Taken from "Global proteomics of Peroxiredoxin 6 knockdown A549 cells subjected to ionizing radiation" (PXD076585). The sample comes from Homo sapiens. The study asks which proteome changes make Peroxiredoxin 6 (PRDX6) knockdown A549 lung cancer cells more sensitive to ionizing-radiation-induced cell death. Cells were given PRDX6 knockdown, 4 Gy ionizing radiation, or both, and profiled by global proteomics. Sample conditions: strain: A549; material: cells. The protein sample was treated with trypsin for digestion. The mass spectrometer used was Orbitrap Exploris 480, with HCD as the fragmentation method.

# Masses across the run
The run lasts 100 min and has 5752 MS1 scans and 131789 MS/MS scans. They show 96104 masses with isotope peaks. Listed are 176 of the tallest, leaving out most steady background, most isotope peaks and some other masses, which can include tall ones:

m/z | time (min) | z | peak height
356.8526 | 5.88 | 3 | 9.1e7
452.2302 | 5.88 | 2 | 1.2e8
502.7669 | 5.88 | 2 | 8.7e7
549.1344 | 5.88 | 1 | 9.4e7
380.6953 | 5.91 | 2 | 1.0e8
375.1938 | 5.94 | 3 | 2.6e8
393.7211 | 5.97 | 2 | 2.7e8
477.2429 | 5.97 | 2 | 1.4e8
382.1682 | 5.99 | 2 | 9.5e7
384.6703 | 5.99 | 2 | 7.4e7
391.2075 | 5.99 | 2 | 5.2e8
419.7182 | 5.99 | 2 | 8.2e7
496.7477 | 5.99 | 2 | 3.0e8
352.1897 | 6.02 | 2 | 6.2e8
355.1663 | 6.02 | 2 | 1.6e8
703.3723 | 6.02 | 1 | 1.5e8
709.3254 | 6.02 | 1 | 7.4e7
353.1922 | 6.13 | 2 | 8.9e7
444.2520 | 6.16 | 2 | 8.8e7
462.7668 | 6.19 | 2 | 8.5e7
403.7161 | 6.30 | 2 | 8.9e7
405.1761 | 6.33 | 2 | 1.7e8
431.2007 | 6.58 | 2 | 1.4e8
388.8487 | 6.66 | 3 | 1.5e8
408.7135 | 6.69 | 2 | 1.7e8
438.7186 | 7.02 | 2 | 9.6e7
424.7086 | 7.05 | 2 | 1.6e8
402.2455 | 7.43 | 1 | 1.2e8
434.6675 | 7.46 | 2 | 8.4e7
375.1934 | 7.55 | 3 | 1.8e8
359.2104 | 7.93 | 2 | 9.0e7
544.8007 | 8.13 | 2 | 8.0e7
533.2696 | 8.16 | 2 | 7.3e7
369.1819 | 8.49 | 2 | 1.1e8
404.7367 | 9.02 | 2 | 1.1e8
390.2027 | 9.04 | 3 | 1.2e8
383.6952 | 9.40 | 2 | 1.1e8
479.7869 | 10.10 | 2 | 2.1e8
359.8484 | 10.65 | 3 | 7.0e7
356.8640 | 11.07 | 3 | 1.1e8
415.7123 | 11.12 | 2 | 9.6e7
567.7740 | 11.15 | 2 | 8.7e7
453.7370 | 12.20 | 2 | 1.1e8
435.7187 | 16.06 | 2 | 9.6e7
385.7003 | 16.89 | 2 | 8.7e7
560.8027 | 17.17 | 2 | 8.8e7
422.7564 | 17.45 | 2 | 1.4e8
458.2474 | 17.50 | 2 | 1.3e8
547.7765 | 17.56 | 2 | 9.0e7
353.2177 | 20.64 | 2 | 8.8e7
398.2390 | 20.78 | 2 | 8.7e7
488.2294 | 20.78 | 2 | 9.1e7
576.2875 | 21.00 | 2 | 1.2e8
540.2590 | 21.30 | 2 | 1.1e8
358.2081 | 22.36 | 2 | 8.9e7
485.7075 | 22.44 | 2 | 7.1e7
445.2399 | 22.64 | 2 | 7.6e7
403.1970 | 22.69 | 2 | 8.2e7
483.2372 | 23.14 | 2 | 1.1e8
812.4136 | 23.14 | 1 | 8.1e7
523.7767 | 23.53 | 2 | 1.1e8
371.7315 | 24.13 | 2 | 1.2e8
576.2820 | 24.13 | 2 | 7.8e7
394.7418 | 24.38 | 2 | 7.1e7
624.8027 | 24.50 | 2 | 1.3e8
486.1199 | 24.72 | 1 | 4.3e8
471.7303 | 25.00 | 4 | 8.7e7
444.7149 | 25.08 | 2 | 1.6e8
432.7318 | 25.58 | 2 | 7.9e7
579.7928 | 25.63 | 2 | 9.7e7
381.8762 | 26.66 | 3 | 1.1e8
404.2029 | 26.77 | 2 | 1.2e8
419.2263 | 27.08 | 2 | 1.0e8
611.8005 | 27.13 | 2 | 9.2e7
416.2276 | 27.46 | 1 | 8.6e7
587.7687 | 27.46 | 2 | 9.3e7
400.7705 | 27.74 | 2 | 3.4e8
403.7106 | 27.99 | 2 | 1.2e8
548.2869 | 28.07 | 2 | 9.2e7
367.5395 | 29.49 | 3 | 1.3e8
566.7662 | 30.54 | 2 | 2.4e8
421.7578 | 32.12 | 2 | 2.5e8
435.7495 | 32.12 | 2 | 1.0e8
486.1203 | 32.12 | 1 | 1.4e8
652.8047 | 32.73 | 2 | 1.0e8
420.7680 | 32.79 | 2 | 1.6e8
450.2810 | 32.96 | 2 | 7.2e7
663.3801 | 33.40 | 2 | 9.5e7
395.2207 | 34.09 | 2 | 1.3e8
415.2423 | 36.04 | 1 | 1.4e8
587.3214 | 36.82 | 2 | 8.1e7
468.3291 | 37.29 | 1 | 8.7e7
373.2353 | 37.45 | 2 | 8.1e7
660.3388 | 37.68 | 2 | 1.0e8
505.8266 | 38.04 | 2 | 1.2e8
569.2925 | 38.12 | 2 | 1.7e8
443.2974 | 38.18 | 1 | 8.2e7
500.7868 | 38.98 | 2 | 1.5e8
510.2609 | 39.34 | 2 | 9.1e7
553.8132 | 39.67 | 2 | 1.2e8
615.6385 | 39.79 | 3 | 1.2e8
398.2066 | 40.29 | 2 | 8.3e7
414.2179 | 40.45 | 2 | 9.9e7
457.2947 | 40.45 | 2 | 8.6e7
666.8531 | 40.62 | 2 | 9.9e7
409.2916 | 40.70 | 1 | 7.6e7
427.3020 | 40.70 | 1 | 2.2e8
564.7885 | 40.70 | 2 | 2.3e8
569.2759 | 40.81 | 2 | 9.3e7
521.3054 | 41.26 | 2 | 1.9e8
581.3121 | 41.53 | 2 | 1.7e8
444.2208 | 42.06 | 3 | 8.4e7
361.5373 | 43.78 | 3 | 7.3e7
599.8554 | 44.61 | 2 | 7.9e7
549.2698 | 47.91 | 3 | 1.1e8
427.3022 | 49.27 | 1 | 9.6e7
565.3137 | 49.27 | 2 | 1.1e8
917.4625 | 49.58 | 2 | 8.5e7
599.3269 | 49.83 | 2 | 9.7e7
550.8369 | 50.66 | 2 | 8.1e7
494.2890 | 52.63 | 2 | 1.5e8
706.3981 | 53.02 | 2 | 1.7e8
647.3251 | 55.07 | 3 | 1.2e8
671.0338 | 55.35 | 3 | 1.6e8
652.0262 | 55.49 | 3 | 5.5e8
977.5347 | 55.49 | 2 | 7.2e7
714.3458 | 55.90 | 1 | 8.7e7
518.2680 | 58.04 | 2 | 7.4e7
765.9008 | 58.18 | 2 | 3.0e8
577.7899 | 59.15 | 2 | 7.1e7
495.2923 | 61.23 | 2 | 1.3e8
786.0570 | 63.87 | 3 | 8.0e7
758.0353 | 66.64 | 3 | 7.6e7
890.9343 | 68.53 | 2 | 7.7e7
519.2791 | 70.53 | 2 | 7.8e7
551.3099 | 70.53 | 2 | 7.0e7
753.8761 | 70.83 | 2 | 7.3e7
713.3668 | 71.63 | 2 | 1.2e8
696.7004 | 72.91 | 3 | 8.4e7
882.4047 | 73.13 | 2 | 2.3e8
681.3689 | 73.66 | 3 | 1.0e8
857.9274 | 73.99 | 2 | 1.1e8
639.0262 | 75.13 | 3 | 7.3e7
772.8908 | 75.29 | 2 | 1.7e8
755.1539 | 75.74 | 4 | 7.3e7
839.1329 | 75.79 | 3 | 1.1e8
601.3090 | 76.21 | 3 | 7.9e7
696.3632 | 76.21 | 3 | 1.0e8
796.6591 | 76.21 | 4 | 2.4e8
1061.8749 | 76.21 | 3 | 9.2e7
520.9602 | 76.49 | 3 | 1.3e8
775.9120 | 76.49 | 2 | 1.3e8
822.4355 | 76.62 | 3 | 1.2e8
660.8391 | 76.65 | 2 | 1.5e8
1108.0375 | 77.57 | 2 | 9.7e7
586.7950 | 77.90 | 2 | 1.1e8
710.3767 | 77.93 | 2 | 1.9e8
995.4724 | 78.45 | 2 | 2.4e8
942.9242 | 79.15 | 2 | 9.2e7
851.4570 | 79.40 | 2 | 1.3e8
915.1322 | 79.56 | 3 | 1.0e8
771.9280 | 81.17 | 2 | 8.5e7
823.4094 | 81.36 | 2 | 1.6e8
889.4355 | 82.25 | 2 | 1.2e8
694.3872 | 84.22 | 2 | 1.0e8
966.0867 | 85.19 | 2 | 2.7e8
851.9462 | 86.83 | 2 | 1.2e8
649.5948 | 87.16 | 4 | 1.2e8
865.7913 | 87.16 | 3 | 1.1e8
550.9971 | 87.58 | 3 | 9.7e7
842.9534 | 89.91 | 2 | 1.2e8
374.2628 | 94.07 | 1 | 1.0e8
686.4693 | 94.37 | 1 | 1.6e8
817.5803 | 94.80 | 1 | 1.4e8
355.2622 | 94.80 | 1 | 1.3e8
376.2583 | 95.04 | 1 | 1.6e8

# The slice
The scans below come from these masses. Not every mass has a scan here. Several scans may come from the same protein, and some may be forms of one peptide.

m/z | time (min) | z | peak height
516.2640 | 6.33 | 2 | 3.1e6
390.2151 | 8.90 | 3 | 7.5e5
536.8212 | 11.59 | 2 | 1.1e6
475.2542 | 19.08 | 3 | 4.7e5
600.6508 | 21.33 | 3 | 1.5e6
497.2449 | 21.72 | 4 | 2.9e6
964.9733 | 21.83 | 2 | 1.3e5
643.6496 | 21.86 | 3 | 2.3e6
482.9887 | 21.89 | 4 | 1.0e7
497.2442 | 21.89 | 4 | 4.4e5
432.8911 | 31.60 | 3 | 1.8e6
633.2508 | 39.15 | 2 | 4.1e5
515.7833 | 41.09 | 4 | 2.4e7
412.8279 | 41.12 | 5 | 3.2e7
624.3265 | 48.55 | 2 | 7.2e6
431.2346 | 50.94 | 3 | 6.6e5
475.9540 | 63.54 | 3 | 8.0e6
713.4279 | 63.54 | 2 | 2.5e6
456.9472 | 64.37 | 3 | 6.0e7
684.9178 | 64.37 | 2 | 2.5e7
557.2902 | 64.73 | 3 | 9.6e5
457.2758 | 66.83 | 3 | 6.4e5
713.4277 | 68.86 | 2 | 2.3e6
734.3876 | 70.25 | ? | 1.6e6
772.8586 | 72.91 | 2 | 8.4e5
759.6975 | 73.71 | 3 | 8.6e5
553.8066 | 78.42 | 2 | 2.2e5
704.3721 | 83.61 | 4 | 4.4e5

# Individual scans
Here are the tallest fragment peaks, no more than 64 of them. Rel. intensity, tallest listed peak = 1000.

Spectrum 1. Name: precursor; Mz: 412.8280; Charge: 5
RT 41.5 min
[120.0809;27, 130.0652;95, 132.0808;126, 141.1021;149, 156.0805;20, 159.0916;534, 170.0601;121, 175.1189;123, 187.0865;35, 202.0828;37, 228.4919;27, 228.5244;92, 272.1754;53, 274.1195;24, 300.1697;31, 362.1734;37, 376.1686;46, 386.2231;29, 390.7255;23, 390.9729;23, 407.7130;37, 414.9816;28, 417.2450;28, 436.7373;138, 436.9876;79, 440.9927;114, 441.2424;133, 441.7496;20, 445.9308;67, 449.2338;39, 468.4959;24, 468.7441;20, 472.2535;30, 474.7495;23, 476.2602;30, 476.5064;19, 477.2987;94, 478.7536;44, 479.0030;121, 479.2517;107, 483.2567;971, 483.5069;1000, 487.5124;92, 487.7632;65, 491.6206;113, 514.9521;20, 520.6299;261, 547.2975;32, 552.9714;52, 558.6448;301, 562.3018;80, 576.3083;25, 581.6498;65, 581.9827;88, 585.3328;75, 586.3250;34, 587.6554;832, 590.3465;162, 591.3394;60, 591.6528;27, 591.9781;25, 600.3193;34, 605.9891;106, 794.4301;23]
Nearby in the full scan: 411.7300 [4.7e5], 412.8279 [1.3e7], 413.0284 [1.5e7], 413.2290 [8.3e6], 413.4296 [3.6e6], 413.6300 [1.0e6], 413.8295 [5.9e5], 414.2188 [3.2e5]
Identified fragments: y1 +R at 175.1189; y3 +LE at 417.2450; y5 +PA at 585.3328; y8²⁺ +LVR at 477.2987; y10²⁺ +PE at 590.3465; y11³⁺ +R at 445.9308; y12³⁺ +H at 491.6206; y13³⁺ +S at 520.6299; y14³⁺ +N at 558.6448; y15³⁺ +S at 587.6554; b2 +LW at 300.1697; b15³⁺ at 586.3250; a2 at 272.1754; immonium W at 159.0916
Interpretation: LWSNSHRPELVRPALER
Estimated confidence: confident, 99%
Competing matches: none in contention
From: Aldo-keto reductase family 1 member C2 (AKR1C2, P52895)

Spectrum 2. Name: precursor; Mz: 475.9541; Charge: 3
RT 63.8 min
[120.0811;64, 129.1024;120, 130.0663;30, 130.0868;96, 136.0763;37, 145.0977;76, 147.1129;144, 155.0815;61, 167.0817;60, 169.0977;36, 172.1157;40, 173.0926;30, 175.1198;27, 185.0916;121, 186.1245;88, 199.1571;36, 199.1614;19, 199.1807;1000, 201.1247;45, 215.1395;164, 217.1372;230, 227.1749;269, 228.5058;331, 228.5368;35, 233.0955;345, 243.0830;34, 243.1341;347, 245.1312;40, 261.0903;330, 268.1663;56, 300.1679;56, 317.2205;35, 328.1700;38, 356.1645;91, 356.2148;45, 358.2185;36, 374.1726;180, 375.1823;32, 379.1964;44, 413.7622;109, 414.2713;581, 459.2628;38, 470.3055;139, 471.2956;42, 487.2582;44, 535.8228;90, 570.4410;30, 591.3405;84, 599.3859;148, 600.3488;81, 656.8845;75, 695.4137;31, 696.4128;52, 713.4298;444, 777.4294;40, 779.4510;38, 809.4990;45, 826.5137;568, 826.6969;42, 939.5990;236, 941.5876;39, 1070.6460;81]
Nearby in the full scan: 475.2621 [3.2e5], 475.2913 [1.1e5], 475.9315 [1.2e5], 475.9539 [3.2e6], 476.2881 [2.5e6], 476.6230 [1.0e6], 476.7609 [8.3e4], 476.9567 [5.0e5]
Identified fragments: y1 +K at 147.1129; y3 +GL at 317.2205; y4 +P at 414.2713; y5 +K(+57.02) at 599.3859; y7 +LN at 826.5137; y7²⁺ at 413.7622; y8 +I at 939.5990; y8²⁺ at 470.3055; y9 +M at 1070.6460; y9²⁺ at 535.8228; y11²⁺ +LE at 656.8845; b2 +LL at 227.1749; b3 +E at 356.2148; b4 +M at 487.2582; b5 +I at 600.3488; b6 +L at 713.4298; y1-H2O at 129.1024; y1-NH3 at 130.0868; y6-NH3 at 696.4128; y7-NH3 at 809.4990; y10-H2O²⁺ at 591.3405; b6-H2O at 695.4137; a2 at 199.1807; a4 at 459.2628; internal-PG at 155.0815; internal-LE-CO at 215.1395; internal-MI-CO at 217.1372; internal-EM-CO at 233.0955; internal-LE at 243.1341; internal-MI at 245.1312; internal-EM at 261.0903; internal-PGL at 268.1663; internal-NK(+57.02) at 300.1679; internal-LEM-H2O at 356.1645; internal-MIL at 358.2185; internal-LEM at 374.1726
Interpretation: LLEMILNK(+57.02)PGLK
Estimated confidence: likely, 75%
Competing matches: none in contention
From: Aldo-keto reductase family 1 member C2 (AKR1C2, P52895), if the peptide is right

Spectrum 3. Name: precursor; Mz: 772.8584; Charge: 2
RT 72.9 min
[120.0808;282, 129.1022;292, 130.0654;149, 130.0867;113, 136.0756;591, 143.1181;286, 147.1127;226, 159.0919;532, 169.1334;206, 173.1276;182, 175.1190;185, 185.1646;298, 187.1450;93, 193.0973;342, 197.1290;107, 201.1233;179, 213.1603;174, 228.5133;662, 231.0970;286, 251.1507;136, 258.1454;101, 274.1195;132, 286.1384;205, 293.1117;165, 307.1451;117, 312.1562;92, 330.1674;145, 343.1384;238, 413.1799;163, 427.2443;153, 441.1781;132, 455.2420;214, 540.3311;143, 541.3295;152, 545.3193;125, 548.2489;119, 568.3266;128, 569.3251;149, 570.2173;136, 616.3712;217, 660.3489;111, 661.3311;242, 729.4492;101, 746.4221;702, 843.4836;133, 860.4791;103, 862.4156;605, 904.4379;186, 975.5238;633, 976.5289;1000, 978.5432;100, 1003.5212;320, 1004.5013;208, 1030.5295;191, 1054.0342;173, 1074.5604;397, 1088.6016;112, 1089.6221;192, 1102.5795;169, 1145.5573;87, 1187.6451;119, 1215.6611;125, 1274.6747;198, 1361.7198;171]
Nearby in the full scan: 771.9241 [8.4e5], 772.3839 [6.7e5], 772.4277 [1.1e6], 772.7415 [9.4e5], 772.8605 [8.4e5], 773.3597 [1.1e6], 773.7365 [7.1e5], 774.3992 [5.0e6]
Identified fragments: y1 +K at 147.1127; y2 +C(+57.02) at 307.1451; y7 at 862.4156; b3 +(+57.02)-YGY at 441.1781; b4 +E at 570.2173; y1-H2O at 129.1022; y1-NH3 at 130.0867; a1 at 193.0973; a3 at 413.1799; immonium Y at 136.0756
Interpretation: (+57.02)-YGYEIPVDMLC(+57.02)K
Estimated confidence: unlikely, 35%
Competing matches: none in contention
From: Proteasome subunit alpha type-6 (PSMA6, P60900), if the peptide is right

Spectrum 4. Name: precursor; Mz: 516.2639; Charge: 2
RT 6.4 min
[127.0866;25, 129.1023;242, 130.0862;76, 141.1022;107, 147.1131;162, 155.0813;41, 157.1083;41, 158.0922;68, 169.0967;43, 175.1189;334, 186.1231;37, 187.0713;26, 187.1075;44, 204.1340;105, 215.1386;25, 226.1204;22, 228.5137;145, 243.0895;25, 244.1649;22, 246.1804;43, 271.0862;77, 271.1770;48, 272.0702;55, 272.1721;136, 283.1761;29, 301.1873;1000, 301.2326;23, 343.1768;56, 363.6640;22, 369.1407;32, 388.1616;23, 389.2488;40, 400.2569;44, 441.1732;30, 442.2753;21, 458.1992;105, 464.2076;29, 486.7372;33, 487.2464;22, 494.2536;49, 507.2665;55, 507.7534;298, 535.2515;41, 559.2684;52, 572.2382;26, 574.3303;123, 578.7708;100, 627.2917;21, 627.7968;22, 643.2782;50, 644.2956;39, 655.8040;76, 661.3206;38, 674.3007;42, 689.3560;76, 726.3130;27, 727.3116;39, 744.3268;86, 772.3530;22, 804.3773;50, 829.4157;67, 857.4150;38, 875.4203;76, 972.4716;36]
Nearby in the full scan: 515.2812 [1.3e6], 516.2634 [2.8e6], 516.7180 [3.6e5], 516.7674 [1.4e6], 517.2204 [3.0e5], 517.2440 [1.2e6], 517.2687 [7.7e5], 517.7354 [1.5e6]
Identified fragments: y1 +R at 175.1189; y3 +TI at 389.2488; y5 +NA at 574.3303; y6 +D at 689.3560; y7 +D at 804.3773; y8 +A at 875.4203; b4 at 458.1992; b5 +N at 572.2382; b6 +A at 643.2782; b7 +T at 744.3268; b8 +I at 857.4150; y1-H2O at 157.1083; y1-NH3 at 158.0922; y2-NH3 at 271.1770; y4-H2O at 442.2753; b4-NH3 at 441.1732; b7-H2O at 726.3130; b7-H2O²⁺ at 363.6640; a8 at 829.4157; precursor-NH3²⁺ at 507.7534
Interpretation: RADDNATIR
Estimated confidence: confident, 99%
Competing matches: none in contention
From: Eukaryotic translation initiation factor 3 subunit G (EIF3G, O75821)

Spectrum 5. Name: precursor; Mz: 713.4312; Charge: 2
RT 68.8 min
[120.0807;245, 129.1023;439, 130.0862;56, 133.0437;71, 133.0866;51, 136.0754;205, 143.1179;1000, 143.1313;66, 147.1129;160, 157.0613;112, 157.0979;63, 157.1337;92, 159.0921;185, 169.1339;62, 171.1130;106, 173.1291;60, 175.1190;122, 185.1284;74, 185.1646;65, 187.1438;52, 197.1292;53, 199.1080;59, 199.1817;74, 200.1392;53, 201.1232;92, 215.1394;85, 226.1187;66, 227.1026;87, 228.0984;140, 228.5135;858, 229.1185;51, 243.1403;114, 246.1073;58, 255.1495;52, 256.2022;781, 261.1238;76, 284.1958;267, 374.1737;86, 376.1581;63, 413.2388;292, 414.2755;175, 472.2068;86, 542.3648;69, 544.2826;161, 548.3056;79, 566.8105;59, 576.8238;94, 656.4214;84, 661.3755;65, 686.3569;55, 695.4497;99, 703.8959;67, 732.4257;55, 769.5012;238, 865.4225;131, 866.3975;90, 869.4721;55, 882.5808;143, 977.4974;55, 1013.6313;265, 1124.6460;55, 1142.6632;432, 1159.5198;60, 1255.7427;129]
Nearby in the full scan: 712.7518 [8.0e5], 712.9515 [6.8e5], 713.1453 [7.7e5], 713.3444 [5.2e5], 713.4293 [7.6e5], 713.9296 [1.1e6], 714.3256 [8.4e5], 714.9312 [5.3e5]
Identified fragments: y1 +K at 147.1129; y4 +PGL at 414.2755; y5 +K at 542.3648; y6 +N at 656.4214; y7 +L at 769.5012; y8 +I at 882.5808; y9 +M at 1013.6313; y10 +E at 1142.6632; y11 +L at 1255.7427; b1 +(+57.02)-L at 171.1130; b2 +L at 284.1958; b3 +E at 413.2388; b4 +M at 544.2826; y1-H2O at 129.1023; y1-NH3 at 130.0862; y10-H2O at 1124.6460; a1 at 143.1179; a2 at 256.2022; internal-LEM at 374.1737
Interpretation: (+57.02)-LLEMILNKPGLK
Estimated confidence: likely, 80%
Competing matches: none in contention
From: Aldo-keto reductase family 1 member C2 (AKR1C2, P52895), if the peptide is right

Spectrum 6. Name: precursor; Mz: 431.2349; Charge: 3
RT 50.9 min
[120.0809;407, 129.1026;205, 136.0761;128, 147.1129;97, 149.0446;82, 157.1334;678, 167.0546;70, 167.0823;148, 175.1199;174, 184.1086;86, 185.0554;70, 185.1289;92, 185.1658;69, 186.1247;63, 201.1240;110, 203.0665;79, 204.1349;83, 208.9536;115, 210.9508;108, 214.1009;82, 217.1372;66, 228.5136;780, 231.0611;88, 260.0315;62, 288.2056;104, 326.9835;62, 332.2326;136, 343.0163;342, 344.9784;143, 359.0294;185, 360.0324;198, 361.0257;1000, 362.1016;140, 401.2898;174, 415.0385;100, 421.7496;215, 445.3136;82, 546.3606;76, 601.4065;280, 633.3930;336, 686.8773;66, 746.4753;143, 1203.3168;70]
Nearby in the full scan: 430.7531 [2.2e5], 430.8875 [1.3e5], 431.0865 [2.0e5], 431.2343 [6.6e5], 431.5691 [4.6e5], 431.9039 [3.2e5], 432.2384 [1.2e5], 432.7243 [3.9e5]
Identified fragments: y1 +K at 147.1129; y2 +K(+57.02) at 332.2326; y3 +L at 445.3136; y4 +T at 546.3606; y5 +S at 633.3930; y6 +I at 746.4753; b2 +AL at 185.1289; y1-H2O at 129.1026; a2 at 157.1334; internal-DDM at 362.1016
Interpretation: ALDDMISTLK(+57.02)K
Estimated confidence: likely, 70%
Competing matches: none in contention
From: T-complex protein 1 subunit gamma (CCT3, P49368), if the peptide is right

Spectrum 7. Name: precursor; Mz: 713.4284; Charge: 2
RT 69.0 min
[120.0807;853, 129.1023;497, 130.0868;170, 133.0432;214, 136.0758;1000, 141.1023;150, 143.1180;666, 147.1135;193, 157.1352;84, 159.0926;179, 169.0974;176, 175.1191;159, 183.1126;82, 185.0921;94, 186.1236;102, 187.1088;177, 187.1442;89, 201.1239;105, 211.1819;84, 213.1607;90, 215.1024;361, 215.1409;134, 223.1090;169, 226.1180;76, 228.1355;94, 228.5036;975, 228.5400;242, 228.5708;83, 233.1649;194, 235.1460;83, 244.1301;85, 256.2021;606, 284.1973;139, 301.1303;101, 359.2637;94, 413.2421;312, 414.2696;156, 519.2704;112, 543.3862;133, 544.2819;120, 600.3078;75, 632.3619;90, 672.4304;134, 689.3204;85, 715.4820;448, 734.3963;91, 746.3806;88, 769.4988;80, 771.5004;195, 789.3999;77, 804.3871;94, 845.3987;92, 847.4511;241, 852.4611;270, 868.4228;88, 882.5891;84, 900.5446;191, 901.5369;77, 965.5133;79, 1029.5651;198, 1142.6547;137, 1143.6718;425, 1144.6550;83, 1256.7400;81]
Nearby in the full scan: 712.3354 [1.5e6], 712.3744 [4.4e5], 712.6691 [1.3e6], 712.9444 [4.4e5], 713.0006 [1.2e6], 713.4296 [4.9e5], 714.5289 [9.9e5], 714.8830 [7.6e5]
Identified fragments: y1 +K at 147.1135; y4 +PGL at 414.2696; y7 +LNK at 769.4988; y8 +I at 882.5891; y10 +EM at 1142.6547; b2 +(+57.02)-LL at 284.1973; b3 +E at 413.2421; b4 +M at 544.2819; y1-H2O at 129.1023; y1-NH3 at 130.0868; a1 at 143.1180; a2 at 256.2021
Interpretation: (+57.02)-LLEMILNKPGLK
Estimated confidence: possible, 55%
Competing matches: none in contention
From: Aldo-keto reductase family 1 member C2 (AKR1C2, P52895), if the peptide is right

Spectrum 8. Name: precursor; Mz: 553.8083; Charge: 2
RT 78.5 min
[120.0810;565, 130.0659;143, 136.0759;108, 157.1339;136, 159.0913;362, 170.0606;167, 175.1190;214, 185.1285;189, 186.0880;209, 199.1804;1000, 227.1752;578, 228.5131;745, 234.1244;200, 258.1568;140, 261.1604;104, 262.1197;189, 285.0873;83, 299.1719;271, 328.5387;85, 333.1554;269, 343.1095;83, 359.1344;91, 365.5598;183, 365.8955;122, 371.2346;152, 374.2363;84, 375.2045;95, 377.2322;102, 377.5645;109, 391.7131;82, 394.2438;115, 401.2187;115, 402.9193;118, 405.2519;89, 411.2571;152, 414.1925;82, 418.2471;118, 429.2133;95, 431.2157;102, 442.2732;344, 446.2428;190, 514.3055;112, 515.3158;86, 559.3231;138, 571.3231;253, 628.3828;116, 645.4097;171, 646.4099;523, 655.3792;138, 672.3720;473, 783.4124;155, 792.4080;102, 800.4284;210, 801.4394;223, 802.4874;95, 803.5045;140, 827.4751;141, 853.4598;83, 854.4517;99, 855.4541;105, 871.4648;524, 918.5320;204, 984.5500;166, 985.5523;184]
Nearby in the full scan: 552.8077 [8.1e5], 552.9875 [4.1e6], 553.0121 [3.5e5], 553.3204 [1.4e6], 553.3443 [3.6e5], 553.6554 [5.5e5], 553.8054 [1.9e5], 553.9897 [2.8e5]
Identified fragments: y1 +R at 175.1190; b2 +QG at 186.0880; b3 +F at 333.1554; b4 +L at 446.2428; b4-NH3 at 429.2133; b7-NH3 at 800.4284; a4 at 418.2471; immonium F at 120.0810
Interpretation: QGFLKSRDR
Estimated confidence: probable, 90%
Competing matches: none in contention
From: DENN domain-containing protein 4C (DENND4C, Q5VZ89)

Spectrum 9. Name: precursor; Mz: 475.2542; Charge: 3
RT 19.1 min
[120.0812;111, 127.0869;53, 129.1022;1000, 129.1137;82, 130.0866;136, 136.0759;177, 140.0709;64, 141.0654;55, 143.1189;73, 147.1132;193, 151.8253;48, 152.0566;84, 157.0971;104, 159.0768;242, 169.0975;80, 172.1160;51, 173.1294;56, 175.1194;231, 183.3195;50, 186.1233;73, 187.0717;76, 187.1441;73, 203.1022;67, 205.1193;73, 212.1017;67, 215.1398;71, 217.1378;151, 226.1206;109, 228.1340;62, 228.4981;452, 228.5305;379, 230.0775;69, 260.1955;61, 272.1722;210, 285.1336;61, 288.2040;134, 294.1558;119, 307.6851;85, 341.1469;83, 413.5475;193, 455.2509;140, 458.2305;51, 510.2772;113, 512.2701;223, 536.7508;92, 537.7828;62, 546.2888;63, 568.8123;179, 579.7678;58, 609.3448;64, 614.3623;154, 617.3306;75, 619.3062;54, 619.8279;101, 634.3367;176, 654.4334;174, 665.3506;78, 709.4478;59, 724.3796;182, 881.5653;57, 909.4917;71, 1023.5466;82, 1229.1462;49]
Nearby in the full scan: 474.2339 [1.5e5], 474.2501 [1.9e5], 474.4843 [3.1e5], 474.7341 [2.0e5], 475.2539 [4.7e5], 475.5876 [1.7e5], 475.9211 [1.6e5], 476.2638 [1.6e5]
Identified fragments: y1 +R at 175.1194; y2 +P at 272.1722; y3²⁺ +H at 205.1193; y4 +T at 510.2772; y5 +V at 609.3448; y6 +D at 724.3796; y7 +K(+57.02) at 909.4917; y7²⁺ at 455.2509; y8 +N at 1023.5466; y8²⁺ at 512.2701; y9²⁺ +I at 568.8123; y10²⁺ +M at 634.3367; b2 +GV at 157.0971; a2 at 129.1022; immonium R at 129.1137
Interpretation: GVMINK(+57.02)DVTHPR
Estimated confidence: probable, 90%
Competing matches: none in contention
From: T-complex protein 1 subunit gamma (CCT3, P49368)

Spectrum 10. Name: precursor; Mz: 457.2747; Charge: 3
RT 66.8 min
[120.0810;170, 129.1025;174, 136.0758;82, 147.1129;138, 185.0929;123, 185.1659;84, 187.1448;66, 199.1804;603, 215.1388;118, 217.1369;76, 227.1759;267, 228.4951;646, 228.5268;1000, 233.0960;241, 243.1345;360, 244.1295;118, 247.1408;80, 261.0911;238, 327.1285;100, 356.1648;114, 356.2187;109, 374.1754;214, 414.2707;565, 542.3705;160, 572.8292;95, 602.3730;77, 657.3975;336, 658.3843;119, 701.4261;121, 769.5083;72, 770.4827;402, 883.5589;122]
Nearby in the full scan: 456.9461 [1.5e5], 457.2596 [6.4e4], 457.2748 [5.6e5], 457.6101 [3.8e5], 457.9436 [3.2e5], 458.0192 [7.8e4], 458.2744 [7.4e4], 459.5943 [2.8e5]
Identified fragments: y1 +K at 147.1129; y4 +PGL at 414.2707; y5 +K at 542.3705; y6 +N(+0.98) at 657.3975; y7 +L at 770.4827; y8 +I at 883.5589; b2 +LL at 227.1759; b3 +E at 356.2187; y1-H2O at 129.1025; a2 at 199.1804; internal-LEM-H2O at 356.1648; internal-LEM at 374.1754
Interpretation: LLEMILN(+0.98)KPGLK
Estimated confidence: confident, 99%
Competing matches: none in contention
From: Aldo-keto reductase family 1 member C2 (AKR1C2, P52895)

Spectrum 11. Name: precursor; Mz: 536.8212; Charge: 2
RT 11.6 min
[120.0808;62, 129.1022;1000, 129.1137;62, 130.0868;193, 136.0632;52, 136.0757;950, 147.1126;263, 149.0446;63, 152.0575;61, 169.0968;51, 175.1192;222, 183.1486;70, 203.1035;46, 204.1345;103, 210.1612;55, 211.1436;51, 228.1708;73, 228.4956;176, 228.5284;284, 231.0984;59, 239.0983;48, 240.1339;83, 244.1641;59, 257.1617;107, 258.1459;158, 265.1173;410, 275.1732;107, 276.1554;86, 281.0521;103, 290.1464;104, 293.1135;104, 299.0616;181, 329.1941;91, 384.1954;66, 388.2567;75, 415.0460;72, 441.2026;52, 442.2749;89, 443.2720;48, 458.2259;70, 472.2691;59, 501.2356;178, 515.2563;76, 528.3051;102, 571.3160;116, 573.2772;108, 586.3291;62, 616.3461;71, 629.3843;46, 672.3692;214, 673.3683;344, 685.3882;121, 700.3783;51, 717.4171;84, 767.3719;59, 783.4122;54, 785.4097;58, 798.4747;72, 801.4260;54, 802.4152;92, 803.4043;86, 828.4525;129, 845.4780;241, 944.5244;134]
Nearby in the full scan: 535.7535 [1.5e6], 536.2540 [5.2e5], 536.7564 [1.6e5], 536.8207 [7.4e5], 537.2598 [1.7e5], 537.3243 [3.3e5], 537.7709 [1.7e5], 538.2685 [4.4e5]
Identified fragments: y1 +K at 147.1126; y2 +Q at 275.1732; y3 +L at 388.2567; y4²⁺ +V at 244.1641; y6 +TE at 717.4171; y7 +Q at 845.4780; b2 +KV at 228.1708; b5 +QTE at 586.3291; b6 +V at 685.3882; b7 +L at 798.4747; y1-H2O at 129.1022; y1-NH3 at 130.0868; y2-H2O at 257.1617; y2-NH3 at 258.1459; y6-NH3 at 700.3783; y7-NH3 at 828.4525; b2-H2O at 210.1612; b2-NH3 at 211.1436; precursor-NH3²⁺ at 528.3051; internal-VQTE at 458.2259
Interpretation: KVQTEVLQK
Estimated confidence: confident, 99%
Competing matches: none in contention
From: Probable rRNA-processing protein EBP2 (EBNA1BP2, Q99848)

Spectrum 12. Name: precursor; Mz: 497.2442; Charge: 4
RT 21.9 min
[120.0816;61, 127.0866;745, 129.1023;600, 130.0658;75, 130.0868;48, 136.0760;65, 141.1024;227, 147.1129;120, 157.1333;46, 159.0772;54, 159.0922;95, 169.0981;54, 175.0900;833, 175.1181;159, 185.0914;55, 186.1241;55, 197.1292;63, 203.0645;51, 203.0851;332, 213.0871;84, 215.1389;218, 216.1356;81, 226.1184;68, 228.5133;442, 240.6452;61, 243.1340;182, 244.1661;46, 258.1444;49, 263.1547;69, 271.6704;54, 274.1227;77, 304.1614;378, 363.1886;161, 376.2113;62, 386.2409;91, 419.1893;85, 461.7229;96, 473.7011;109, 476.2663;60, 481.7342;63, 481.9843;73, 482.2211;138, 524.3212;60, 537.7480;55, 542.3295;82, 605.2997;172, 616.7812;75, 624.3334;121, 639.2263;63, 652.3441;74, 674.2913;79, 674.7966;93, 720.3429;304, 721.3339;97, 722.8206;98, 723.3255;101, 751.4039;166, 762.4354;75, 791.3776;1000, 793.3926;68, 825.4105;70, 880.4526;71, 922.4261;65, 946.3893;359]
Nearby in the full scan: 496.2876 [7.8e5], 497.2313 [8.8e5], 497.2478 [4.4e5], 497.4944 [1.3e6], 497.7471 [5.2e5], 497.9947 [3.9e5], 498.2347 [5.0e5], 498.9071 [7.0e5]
Identified fragments: y1 +R at 175.1181; y2 +E at 304.1614; y3 +D at 419.1893; y7 at 946.3893; y7²⁺ at 473.7011; y8²⁺ +K at 537.7480; y10²⁺ +AS at 616.7812; y11²⁺ +D at 674.2913; y12²⁺ +P at 722.8206; y12³⁺ at 482.2211; b4 at 542.3295; b4²⁺ at 271.6704; b4-H2O at 524.3212; b4-NH3²⁺ at 263.1547; immonium W at 159.0922; y11²⁺ 13C at 674.7966; y12²⁺ 13C at 723.3255
Interpretation: KIK(+57.02)DPDASKPEDWDER
Estimated confidence: possible, 40%
Competing matches: K(+57.02)IKDPDASKPEDWDER - unlikely, 25%; KIKD(+57.02)PDASKPEDWDER - unlikely, 15%; (+57.02)-KIKDPDASKPEDWDER - unlikely, 5%
From: Calreticulin (CALR, P27797)

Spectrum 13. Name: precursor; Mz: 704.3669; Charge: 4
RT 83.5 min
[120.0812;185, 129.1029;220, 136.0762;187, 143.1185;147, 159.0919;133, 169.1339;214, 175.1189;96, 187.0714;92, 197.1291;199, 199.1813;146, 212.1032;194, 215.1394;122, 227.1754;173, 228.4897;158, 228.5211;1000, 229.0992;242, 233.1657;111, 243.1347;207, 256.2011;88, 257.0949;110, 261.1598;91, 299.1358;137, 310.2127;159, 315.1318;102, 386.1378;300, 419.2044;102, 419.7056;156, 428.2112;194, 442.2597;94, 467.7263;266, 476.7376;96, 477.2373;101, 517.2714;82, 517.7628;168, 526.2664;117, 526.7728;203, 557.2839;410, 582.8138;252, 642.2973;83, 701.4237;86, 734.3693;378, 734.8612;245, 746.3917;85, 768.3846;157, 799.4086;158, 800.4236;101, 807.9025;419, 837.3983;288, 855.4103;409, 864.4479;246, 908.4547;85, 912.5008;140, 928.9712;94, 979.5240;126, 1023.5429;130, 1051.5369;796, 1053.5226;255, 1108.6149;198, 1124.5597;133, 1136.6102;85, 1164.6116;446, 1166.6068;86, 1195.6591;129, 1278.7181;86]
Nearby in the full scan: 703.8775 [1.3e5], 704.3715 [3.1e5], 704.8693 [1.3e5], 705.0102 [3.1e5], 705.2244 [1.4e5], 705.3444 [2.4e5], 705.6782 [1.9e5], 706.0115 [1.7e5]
Identified fragments: y7 at 855.4103; y7²⁺ at 428.2112; y9 +PV at 1051.5369; y9²⁺ at 526.2664; y19²⁺ at 1124.5597; b3 +LPV at 310.2127; b18²⁺ at 979.5240; b21²⁺ +NIS at 1136.6102; y1-H2O at 129.1029; y7-H2O at 837.3983; y7-H2O²⁺ at 419.2044; immonium F at 120.0812; immonium Y at 136.0762; y7-H2O²⁺ 13C at 419.7056; y9²⁺ 13C at 526.7728
Interpretation: LPVPASAPIPFFHRC(+57.02)APVNISC(+57.02)YAK with an M+2 precursor
Estimated confidence: possible, 55%
Competing matches: none in contention
From: Choline transporter-like protein 1 (SLC44A1, Q8WWI5), if the peptide is right

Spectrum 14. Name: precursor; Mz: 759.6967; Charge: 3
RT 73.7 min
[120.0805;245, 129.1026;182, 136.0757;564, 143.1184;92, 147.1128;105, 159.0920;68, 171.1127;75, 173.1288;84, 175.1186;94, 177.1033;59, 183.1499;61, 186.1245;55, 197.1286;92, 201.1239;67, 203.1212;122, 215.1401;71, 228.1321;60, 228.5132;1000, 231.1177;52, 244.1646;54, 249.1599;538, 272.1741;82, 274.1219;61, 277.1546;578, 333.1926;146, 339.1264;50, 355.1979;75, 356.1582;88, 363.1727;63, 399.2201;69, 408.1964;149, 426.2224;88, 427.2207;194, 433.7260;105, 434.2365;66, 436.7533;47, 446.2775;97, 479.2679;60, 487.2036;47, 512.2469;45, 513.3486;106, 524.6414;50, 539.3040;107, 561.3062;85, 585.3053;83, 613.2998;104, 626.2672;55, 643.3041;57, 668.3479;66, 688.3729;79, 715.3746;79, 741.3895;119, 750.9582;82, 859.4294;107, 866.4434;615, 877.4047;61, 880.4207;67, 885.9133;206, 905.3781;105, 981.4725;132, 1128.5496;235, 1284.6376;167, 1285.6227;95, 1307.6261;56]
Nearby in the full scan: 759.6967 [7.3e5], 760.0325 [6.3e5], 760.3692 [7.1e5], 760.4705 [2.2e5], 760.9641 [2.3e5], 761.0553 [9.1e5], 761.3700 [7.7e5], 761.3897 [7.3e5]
Identified fragments: y1 +R at 175.1186; y3 +HN at 426.2224; y4 +I at 539.3040; y5 +E at 668.3479; y7 +PT at 866.4434; y7²⁺ at 433.7260; y8 +D at 981.4725; y9 +F at 1128.5496; y11 +GV at 1284.6376; y16²⁺ at 885.9133; b2 +YI at 277.1546; b3 +M at 408.1964; y16-NH3²⁺ at 877.4047; a2 at 249.1599; internal-VP at 197.1286; internal-MV-CO at 203.1212; internal-MV at 231.1177; internal-PSGN at 356.1582; immonium F at 120.0805; immonium Y at 136.0757
Interpretation: YIMVPSGNMGVFDPTEIHNR
Estimated confidence: confident, 99%
Competing matches: none in contention
From: Protein cornichon homolog 4 (CNIH4, Q9P003)

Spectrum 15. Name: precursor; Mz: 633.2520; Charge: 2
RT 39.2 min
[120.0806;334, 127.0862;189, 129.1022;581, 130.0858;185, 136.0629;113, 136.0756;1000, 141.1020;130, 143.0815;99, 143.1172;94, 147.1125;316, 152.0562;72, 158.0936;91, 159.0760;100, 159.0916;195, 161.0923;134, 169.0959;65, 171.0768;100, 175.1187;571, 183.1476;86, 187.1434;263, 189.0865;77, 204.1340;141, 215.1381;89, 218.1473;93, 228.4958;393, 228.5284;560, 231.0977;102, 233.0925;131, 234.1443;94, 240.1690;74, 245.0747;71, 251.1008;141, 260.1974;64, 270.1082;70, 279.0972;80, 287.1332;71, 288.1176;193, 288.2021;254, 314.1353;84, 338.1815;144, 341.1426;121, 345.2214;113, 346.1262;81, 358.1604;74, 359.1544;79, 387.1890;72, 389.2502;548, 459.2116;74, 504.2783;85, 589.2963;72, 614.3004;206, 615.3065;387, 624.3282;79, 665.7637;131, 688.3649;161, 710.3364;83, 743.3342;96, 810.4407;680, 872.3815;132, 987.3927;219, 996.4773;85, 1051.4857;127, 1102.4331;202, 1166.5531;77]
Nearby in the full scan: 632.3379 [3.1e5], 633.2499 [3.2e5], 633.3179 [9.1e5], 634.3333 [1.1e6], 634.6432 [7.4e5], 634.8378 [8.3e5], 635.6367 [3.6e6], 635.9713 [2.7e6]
Identified fragments: y1 +R at 175.1187; y2 +Y at 338.1815; y5 +EFE at 743.3342; y6 +E at 872.3815; y8 +DD at 1102.4331; b2 +YD at 279.0972; y1-NH3 at 158.0936; a2 at 251.1008; immonium F at 120.0806; immonium Y at 136.0756
Interpretation: YDDEEFEYR
Estimated confidence: confident, 99%
Competing matches: none in contention
From: Cyclin-dependent kinases regulatory subunit 1 (CKS1B, P61024)

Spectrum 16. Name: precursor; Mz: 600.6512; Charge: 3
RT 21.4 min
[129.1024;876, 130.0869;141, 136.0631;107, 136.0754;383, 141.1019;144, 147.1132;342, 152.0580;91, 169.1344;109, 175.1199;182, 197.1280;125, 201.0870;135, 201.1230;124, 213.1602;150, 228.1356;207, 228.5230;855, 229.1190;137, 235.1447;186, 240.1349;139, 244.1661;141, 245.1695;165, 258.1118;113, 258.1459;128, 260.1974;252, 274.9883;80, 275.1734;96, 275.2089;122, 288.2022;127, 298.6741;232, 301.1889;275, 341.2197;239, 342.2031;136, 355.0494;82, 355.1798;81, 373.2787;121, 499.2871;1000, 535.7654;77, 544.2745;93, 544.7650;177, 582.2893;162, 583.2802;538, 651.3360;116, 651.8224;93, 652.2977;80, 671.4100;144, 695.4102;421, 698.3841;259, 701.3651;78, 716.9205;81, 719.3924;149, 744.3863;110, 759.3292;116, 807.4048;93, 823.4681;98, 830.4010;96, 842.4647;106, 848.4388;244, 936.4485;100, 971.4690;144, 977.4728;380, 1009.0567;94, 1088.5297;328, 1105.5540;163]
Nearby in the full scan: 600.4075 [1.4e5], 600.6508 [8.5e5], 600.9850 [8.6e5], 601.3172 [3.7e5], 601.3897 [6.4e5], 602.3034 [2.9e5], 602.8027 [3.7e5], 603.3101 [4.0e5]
Identified fragments: y1 +K at 147.1132; y2 +K at 275.2089; y6 at 719.3924; y7 +E at 848.4388; y8 +E at 977.4728; y11²⁺ +PVQ at 651.3360; b2 +KE at 258.1459; b5 +AVA at 499.2871; b6²⁺ +P at 298.6741; b7 +V at 695.4102; b8 +Q at 823.4681; y1-H2O at 129.1024; y1-NH3 at 130.0869; y9-H2O²⁺ at 544.2745; y9-NH3²⁺ at 544.7650; b2-H2O at 240.1349; a3 at 301.1889
Interpretation: KEAVAPVQEESDLEKK
Estimated confidence: confident, 99%
Competing matches: none in contention
From: Cytoplasmic dynein 1 intermediate chain 2 (DYNC1I2, Q13409)

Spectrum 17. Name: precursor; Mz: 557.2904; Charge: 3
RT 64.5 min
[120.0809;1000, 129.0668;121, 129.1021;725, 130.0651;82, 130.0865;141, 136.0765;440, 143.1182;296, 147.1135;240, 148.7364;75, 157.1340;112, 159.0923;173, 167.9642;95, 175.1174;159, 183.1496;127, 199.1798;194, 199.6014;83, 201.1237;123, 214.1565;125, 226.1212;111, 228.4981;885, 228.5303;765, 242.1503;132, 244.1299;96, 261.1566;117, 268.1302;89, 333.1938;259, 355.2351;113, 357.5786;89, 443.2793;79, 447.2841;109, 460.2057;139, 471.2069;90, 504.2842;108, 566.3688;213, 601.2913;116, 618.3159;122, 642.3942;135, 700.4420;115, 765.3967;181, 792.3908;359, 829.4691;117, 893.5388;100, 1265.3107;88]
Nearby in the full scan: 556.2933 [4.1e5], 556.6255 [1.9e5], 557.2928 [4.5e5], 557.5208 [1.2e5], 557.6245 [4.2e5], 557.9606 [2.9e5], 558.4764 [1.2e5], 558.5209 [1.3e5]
Identified fragments: y1 +K at 147.1135; y2 +W at 333.1938; y6 at 792.3908; b2 +KD at 244.1299; b4 +FI at 504.2842; b6 +NF at 765.3967; y1-H2O at 129.1021; y1-NH3 at 130.0865; b2-H2O at 226.1212; internal-SDKE at 460.2057; immonium F at 120.0809; immonium W at 159.0923
Interpretation: KDFINFISDKEWK
Estimated confidence: confident, 99%
Competing matches: none in contention
From: Thioredoxin-related transmembrane protein 1 (TMX1, Q9H3N1)

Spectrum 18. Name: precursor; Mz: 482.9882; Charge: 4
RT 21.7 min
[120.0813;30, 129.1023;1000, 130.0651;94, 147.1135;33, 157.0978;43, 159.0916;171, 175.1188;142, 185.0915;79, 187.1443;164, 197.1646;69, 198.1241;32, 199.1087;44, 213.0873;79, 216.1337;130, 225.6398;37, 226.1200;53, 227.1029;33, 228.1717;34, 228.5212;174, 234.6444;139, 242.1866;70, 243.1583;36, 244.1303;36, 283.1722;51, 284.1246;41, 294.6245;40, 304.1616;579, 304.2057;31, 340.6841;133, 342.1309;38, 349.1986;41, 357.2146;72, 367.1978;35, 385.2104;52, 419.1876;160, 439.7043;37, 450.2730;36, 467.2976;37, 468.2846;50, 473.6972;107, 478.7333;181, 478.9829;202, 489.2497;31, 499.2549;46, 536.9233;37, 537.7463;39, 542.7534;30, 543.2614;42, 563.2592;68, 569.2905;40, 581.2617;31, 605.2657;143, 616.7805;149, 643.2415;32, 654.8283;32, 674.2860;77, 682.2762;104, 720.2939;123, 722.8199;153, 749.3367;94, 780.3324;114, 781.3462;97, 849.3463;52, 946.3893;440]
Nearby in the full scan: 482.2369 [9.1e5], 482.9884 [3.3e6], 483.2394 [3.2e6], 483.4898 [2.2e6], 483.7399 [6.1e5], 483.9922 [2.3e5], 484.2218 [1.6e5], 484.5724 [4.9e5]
Identified fragments: y1 +R at 175.1188; y2 +E at 304.1616; y3 +D at 419.1876; y4 +W at 605.2657; y5 +D at 720.2939; y7 +PE at 946.3893; y7²⁺ at 473.6972; y8²⁺ +K at 537.7463; y9²⁺ +S at 581.2617; y10²⁺ +A at 616.7805; y12²⁺ +PD at 722.8199; y13²⁺ +D at 780.3324; y14³⁺ +K at 563.2592; b2 +KI at 242.1866; b4²⁺ +KD at 243.1583; b6²⁺ +PD at 349.1986; y4-NH3²⁺ at 294.6245; b4-H2O at 467.2976; b4-NH3 at 468.2846; b4-NH3²⁺ at 234.6444; b5-NH3²⁺ at 283.1722; b6-NH3²⁺ at 340.6841; precursor-NH3⁴⁺ at 478.7333; internal-DP-CO at 185.0915; internal-SK-H2O at 198.1241; internal-PE-CO at 199.1087; internal-DP at 213.0873; internal-SK at 216.1337; internal-PE at 227.1029; internal-KD at 244.1303; internal-PDA at 284.1246; internal-PED at 342.1309; internal-IKD at 357.2146; immonium W at 159.0916; precursor-NH3⁴⁺ 13C at 478.9829
Interpretation: KIKDPDASKPEDWDER
Estimated confidence: confident, 99%
Competing matches: none in contention
From: Calreticulin (CALR, P27797)

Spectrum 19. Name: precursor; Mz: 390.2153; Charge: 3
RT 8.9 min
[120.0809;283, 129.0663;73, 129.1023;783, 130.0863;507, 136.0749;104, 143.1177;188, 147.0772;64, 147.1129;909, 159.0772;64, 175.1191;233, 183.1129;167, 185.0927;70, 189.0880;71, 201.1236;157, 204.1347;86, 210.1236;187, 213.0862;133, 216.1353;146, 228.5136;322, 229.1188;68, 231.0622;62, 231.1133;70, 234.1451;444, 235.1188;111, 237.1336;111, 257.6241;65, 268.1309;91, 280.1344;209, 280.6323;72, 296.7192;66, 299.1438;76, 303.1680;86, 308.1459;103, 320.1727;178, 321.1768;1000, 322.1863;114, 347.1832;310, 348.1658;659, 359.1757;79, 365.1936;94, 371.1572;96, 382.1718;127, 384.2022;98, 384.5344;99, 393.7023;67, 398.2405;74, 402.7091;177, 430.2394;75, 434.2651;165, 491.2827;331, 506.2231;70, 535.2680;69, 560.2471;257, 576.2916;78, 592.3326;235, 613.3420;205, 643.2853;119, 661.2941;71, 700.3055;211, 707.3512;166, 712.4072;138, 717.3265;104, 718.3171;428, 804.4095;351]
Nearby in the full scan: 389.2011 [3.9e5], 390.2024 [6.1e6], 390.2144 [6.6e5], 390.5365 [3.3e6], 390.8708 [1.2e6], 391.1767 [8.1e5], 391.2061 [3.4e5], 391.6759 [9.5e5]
Identified fragments: y1 +K at 147.1129; y5 at 613.3420; y6 +V at 712.4072; b2 +ID at 229.1188; y1-H2O at 129.1023; y1-NH3 at 130.0863; a2 at 201.1236; precursor-NH3³⁺ at 384.5344
Interpretation: IDDIVSGHK(+57.02)K
Estimated confidence: unlikely, 20%
Competing matches: IDDIVSGH(+57.02)KK - unlikely, 15%
From: T-complex protein 1 subunit gamma (CCT3, P49368), if the peptide is right

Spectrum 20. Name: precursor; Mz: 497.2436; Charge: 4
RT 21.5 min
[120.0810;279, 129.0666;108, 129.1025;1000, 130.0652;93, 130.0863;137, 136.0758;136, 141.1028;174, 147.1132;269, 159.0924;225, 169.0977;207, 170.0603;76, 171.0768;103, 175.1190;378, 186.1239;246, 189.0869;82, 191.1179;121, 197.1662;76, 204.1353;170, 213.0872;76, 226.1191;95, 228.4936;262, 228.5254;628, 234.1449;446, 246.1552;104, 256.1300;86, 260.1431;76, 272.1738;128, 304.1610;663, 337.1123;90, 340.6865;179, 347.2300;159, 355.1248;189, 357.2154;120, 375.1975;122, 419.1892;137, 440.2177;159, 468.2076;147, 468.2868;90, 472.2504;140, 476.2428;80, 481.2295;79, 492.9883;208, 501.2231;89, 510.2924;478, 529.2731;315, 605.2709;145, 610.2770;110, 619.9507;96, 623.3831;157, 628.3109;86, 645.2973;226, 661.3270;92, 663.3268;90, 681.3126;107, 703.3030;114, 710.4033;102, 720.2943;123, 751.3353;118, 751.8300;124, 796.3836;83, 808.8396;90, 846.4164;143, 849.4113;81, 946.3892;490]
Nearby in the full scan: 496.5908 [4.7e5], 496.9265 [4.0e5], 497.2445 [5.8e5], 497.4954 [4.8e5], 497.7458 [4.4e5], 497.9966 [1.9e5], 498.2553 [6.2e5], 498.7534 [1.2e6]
Compared with scan 18, the neutral mass is about 57.02 Da heavier. Shared peaks include scan 18's y1, y2, y3, y4, y5 and y7. Shifted by that mass, divided by the ion's charge: scan 18's y10²⁺ to 645.2973, y12²⁺ to 751.3353, y13²⁺ to 808.8396.
Identified fragments: y1 +R at 175.1190; y2 +E at 304.1610; y3 +D at 419.1892; y4 +W at 605.2709; y5 +D at 720.2943; y7 +PE at 946.3892; y10²⁺ +ASK(+57.02) at 645.2973; y12²⁺ +PD at 751.3353; y12³⁺ at 501.2231; y13²⁺ +D at 808.8396; y15³⁺ +IK at 619.9507; b4-NH3 at 468.2868; b6-NH3²⁺ at 340.6865; precursor-NH3⁴⁺ at 492.9883; internal-IKD at 357.2154; immonium W at 159.0924; y12²⁺ 13C at 751.8300
Interpretation: KIKDPDASK(+57.02)PEDWDER
Estimated confidence: likely, 65%
Competing matches: KIKDPD(+57.02)ASKPEDWDER - unlikely, 5%
From: Calreticulin (CALR, P27797), if the peptide is right

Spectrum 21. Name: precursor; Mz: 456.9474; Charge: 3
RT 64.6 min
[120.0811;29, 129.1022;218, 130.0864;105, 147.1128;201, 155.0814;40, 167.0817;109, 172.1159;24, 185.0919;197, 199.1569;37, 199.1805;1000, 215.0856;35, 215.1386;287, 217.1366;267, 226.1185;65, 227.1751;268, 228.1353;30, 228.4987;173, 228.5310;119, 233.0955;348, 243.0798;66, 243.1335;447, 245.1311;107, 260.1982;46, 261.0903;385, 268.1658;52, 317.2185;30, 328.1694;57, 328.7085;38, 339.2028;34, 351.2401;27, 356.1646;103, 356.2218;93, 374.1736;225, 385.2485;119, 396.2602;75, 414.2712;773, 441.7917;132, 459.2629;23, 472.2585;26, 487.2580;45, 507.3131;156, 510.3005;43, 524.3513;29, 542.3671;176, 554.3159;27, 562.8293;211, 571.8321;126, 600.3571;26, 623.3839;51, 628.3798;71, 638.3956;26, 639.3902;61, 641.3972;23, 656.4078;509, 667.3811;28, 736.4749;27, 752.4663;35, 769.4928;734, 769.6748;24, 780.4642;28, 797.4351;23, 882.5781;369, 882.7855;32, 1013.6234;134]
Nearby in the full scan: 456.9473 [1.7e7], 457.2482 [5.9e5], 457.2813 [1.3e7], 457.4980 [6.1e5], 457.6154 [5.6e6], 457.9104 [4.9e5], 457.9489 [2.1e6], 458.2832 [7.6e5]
Compared with scan 10, the neutral mass is about 0.98 Da lighter. Shared peaks include that scan's b2, b3, y1, y4 and y5. Moved by the same mass: scan 10's y6 to 656.4078, y7 to 769.4928, y8 to 882.5781.
Identified fragments: y1 +K at 147.1128; y2 +L at 260.1982; y3 +G at 317.2185; y4 +P at 414.2712; y5 +K at 542.3671; y6 +N at 656.4078; y6²⁺ at 328.7085; y7 +L at 769.4928; y7²⁺ at 385.2485; y8 +I at 882.5781; y8²⁺ at 441.7917; y9 +M at 1013.6234; y9²⁺ at 507.3131; y10²⁺ +E at 571.8321; y11²⁺ +L at 628.3798; b2 +LL at 227.1751; b3 +E at 356.2218; b4 +M at 487.2580; y1-H2O at 129.1022; y1-NH3 at 130.0864; y4-H2O at 396.2602; y7-NH3 at 752.4663; y10-H2O²⁺ at 562.8293; a2 at 199.1805; a4 at 459.2629; internal-PG at 155.0814; internal-LE-CO at 215.1386; internal-MI-CO at 217.1366; internal-LN at 228.1353; internal-EM-CO at 233.0955; internal-EM-H2O at 243.0798; internal-LE at 243.1335; internal-MI at 245.1311; internal-EM at 261.0903; internal-PGL at 268.1658; internal-LEM-H2O at 356.1646; internal-LEM at 374.1736; internal-MILN at 472.2585
Interpretation: LLEMILNKPGLK
Estimated confidence: confident, 99%
Competing matches: none in contention
From: Aldo-keto reductase family 1 member C2 (AKR1C2, P52895)

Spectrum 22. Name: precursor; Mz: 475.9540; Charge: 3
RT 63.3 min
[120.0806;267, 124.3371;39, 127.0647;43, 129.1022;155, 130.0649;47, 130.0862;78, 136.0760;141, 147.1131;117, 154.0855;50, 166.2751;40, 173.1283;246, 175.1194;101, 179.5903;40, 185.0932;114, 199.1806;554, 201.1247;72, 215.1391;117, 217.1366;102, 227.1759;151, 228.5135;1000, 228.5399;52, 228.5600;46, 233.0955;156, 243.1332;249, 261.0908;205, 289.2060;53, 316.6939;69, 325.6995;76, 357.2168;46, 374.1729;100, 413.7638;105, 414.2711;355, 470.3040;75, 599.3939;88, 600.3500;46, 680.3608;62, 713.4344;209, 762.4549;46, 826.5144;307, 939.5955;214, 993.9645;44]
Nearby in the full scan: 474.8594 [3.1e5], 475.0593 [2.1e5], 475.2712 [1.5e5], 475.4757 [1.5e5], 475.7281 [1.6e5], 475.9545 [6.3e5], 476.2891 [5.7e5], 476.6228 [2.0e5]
Against scan 21, the neutral mass is about 57.02 Da heavier. The peaks in common include that scan's b2, y1 and y4. Shifted by that mass, divided by the ion's charge: scan 21's y5 to 599.3939, y6²⁺ to 357.2168, y7 to 826.5144, y7²⁺ to 413.7638, y8 to 939.5955.
Identified fragments: y1 +K at 147.1131; y4 +PGL at 414.2711; y5 +K(+57.02) at 599.3939; y6²⁺ +N at 357.2168; y7 +L at 826.5144; y7²⁺ at 413.7638; y8 +I at 939.5955; y8²⁺ at 470.3040; b2 +LL at 227.1759; b5 +EMI at 600.3500; b6 +L at 713.4344; y1-H2O at 129.1022; y1-NH3 at 130.0862; a2 at 199.1806; internal-LEM at 374.1729
Interpretation: LLEMILNK(+57.02)PGLK
Estimated confidence: probable, 90%
Competing matches: none in contention
From: Aldo-keto reductase family 1 member C2 (AKR1C2, P52895)

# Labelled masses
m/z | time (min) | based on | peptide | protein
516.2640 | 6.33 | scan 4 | RADDNATIR | EIF3G
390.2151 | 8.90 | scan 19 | IDDIVSGHK(+57.02)K (only a guess) | CCT3, if the peptide is right
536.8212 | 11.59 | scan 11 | KVQTEVLQK | EBNA1BP2
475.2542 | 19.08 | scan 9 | GVMINK(+57.02)DVTHPR | CCT3
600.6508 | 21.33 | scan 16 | KEAVAPVQEESDLEKK | DYNC1I2
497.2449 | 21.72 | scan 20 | KIKDPDASK(+57.02)PEDWDER (uncertain) | CALR, if the peptide is right
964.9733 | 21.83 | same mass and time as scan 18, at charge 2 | KIKDPDASKPEDWDER | CALR
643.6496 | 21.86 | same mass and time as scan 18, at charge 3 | KIKDPDASKPEDWDER | CALR
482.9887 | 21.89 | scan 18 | KIKDPDASKPEDWDER | CALR
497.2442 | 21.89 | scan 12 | KIK(+57.02)DPDASKPEDWDER (site uncertain) | CALR
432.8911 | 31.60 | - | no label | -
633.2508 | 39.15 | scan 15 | YDDEEFEYR | CKS1B
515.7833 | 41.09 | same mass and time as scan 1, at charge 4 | LWSNSHRPELVRPALER | AKR1C2
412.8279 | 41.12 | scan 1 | LWSNSHRPELVRPALER | AKR1C2
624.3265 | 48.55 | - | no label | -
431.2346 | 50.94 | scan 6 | ALDDMISTLK(+57.02)K (uncertain) | CCT3, if the peptide is right
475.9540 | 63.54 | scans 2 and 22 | LLEMILNK(+57.02)PGLK | AKR1C2
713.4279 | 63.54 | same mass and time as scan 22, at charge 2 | LLEMILNK(+57.02)PGLK | AKR1C2
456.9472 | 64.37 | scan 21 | LLEMILNKPGLK | AKR1C2
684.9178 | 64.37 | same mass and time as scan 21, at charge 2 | LLEMILNKPGLK | AKR1C2
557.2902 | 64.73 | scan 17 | KDFINFISDKEWK | TMX1
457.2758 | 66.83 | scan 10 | LLEMILN(+0.98)KPGLK | AKR1C2
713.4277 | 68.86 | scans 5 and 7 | (+57.02)-LLEMILNKPGLK (uncertain) | AKR1C2, if the peptide is right
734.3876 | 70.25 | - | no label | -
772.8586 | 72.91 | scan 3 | (+57.02)-YGYEIPVDMLC(+57.02)K (only a guess) | PSMA6, if the peptide is right
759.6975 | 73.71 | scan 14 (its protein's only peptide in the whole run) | YIMVPSGNMGVFDPTEIHNR | CNIH4 (rests on one peptide)
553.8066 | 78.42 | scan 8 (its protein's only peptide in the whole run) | QGFLKSRDR | DENND4C (rests on one peptide)
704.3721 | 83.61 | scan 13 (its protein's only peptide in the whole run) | LPVPASAPIPFFHRC(+57.02)APVNISC(+57.02)YAK with an M+2 precursor (uncertain) | SLC44A1, if the peptide is right (rests on one peptide)

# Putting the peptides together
- Scans 1, 10, 21 and 22: 2 peptides of Aldo-keto reductase family 1 member C2 (AKR1C2, P52895). These scans cover residues 85-101 and 172-183 of its 323 residues. Scans 2, 5 and 7 may belong here too.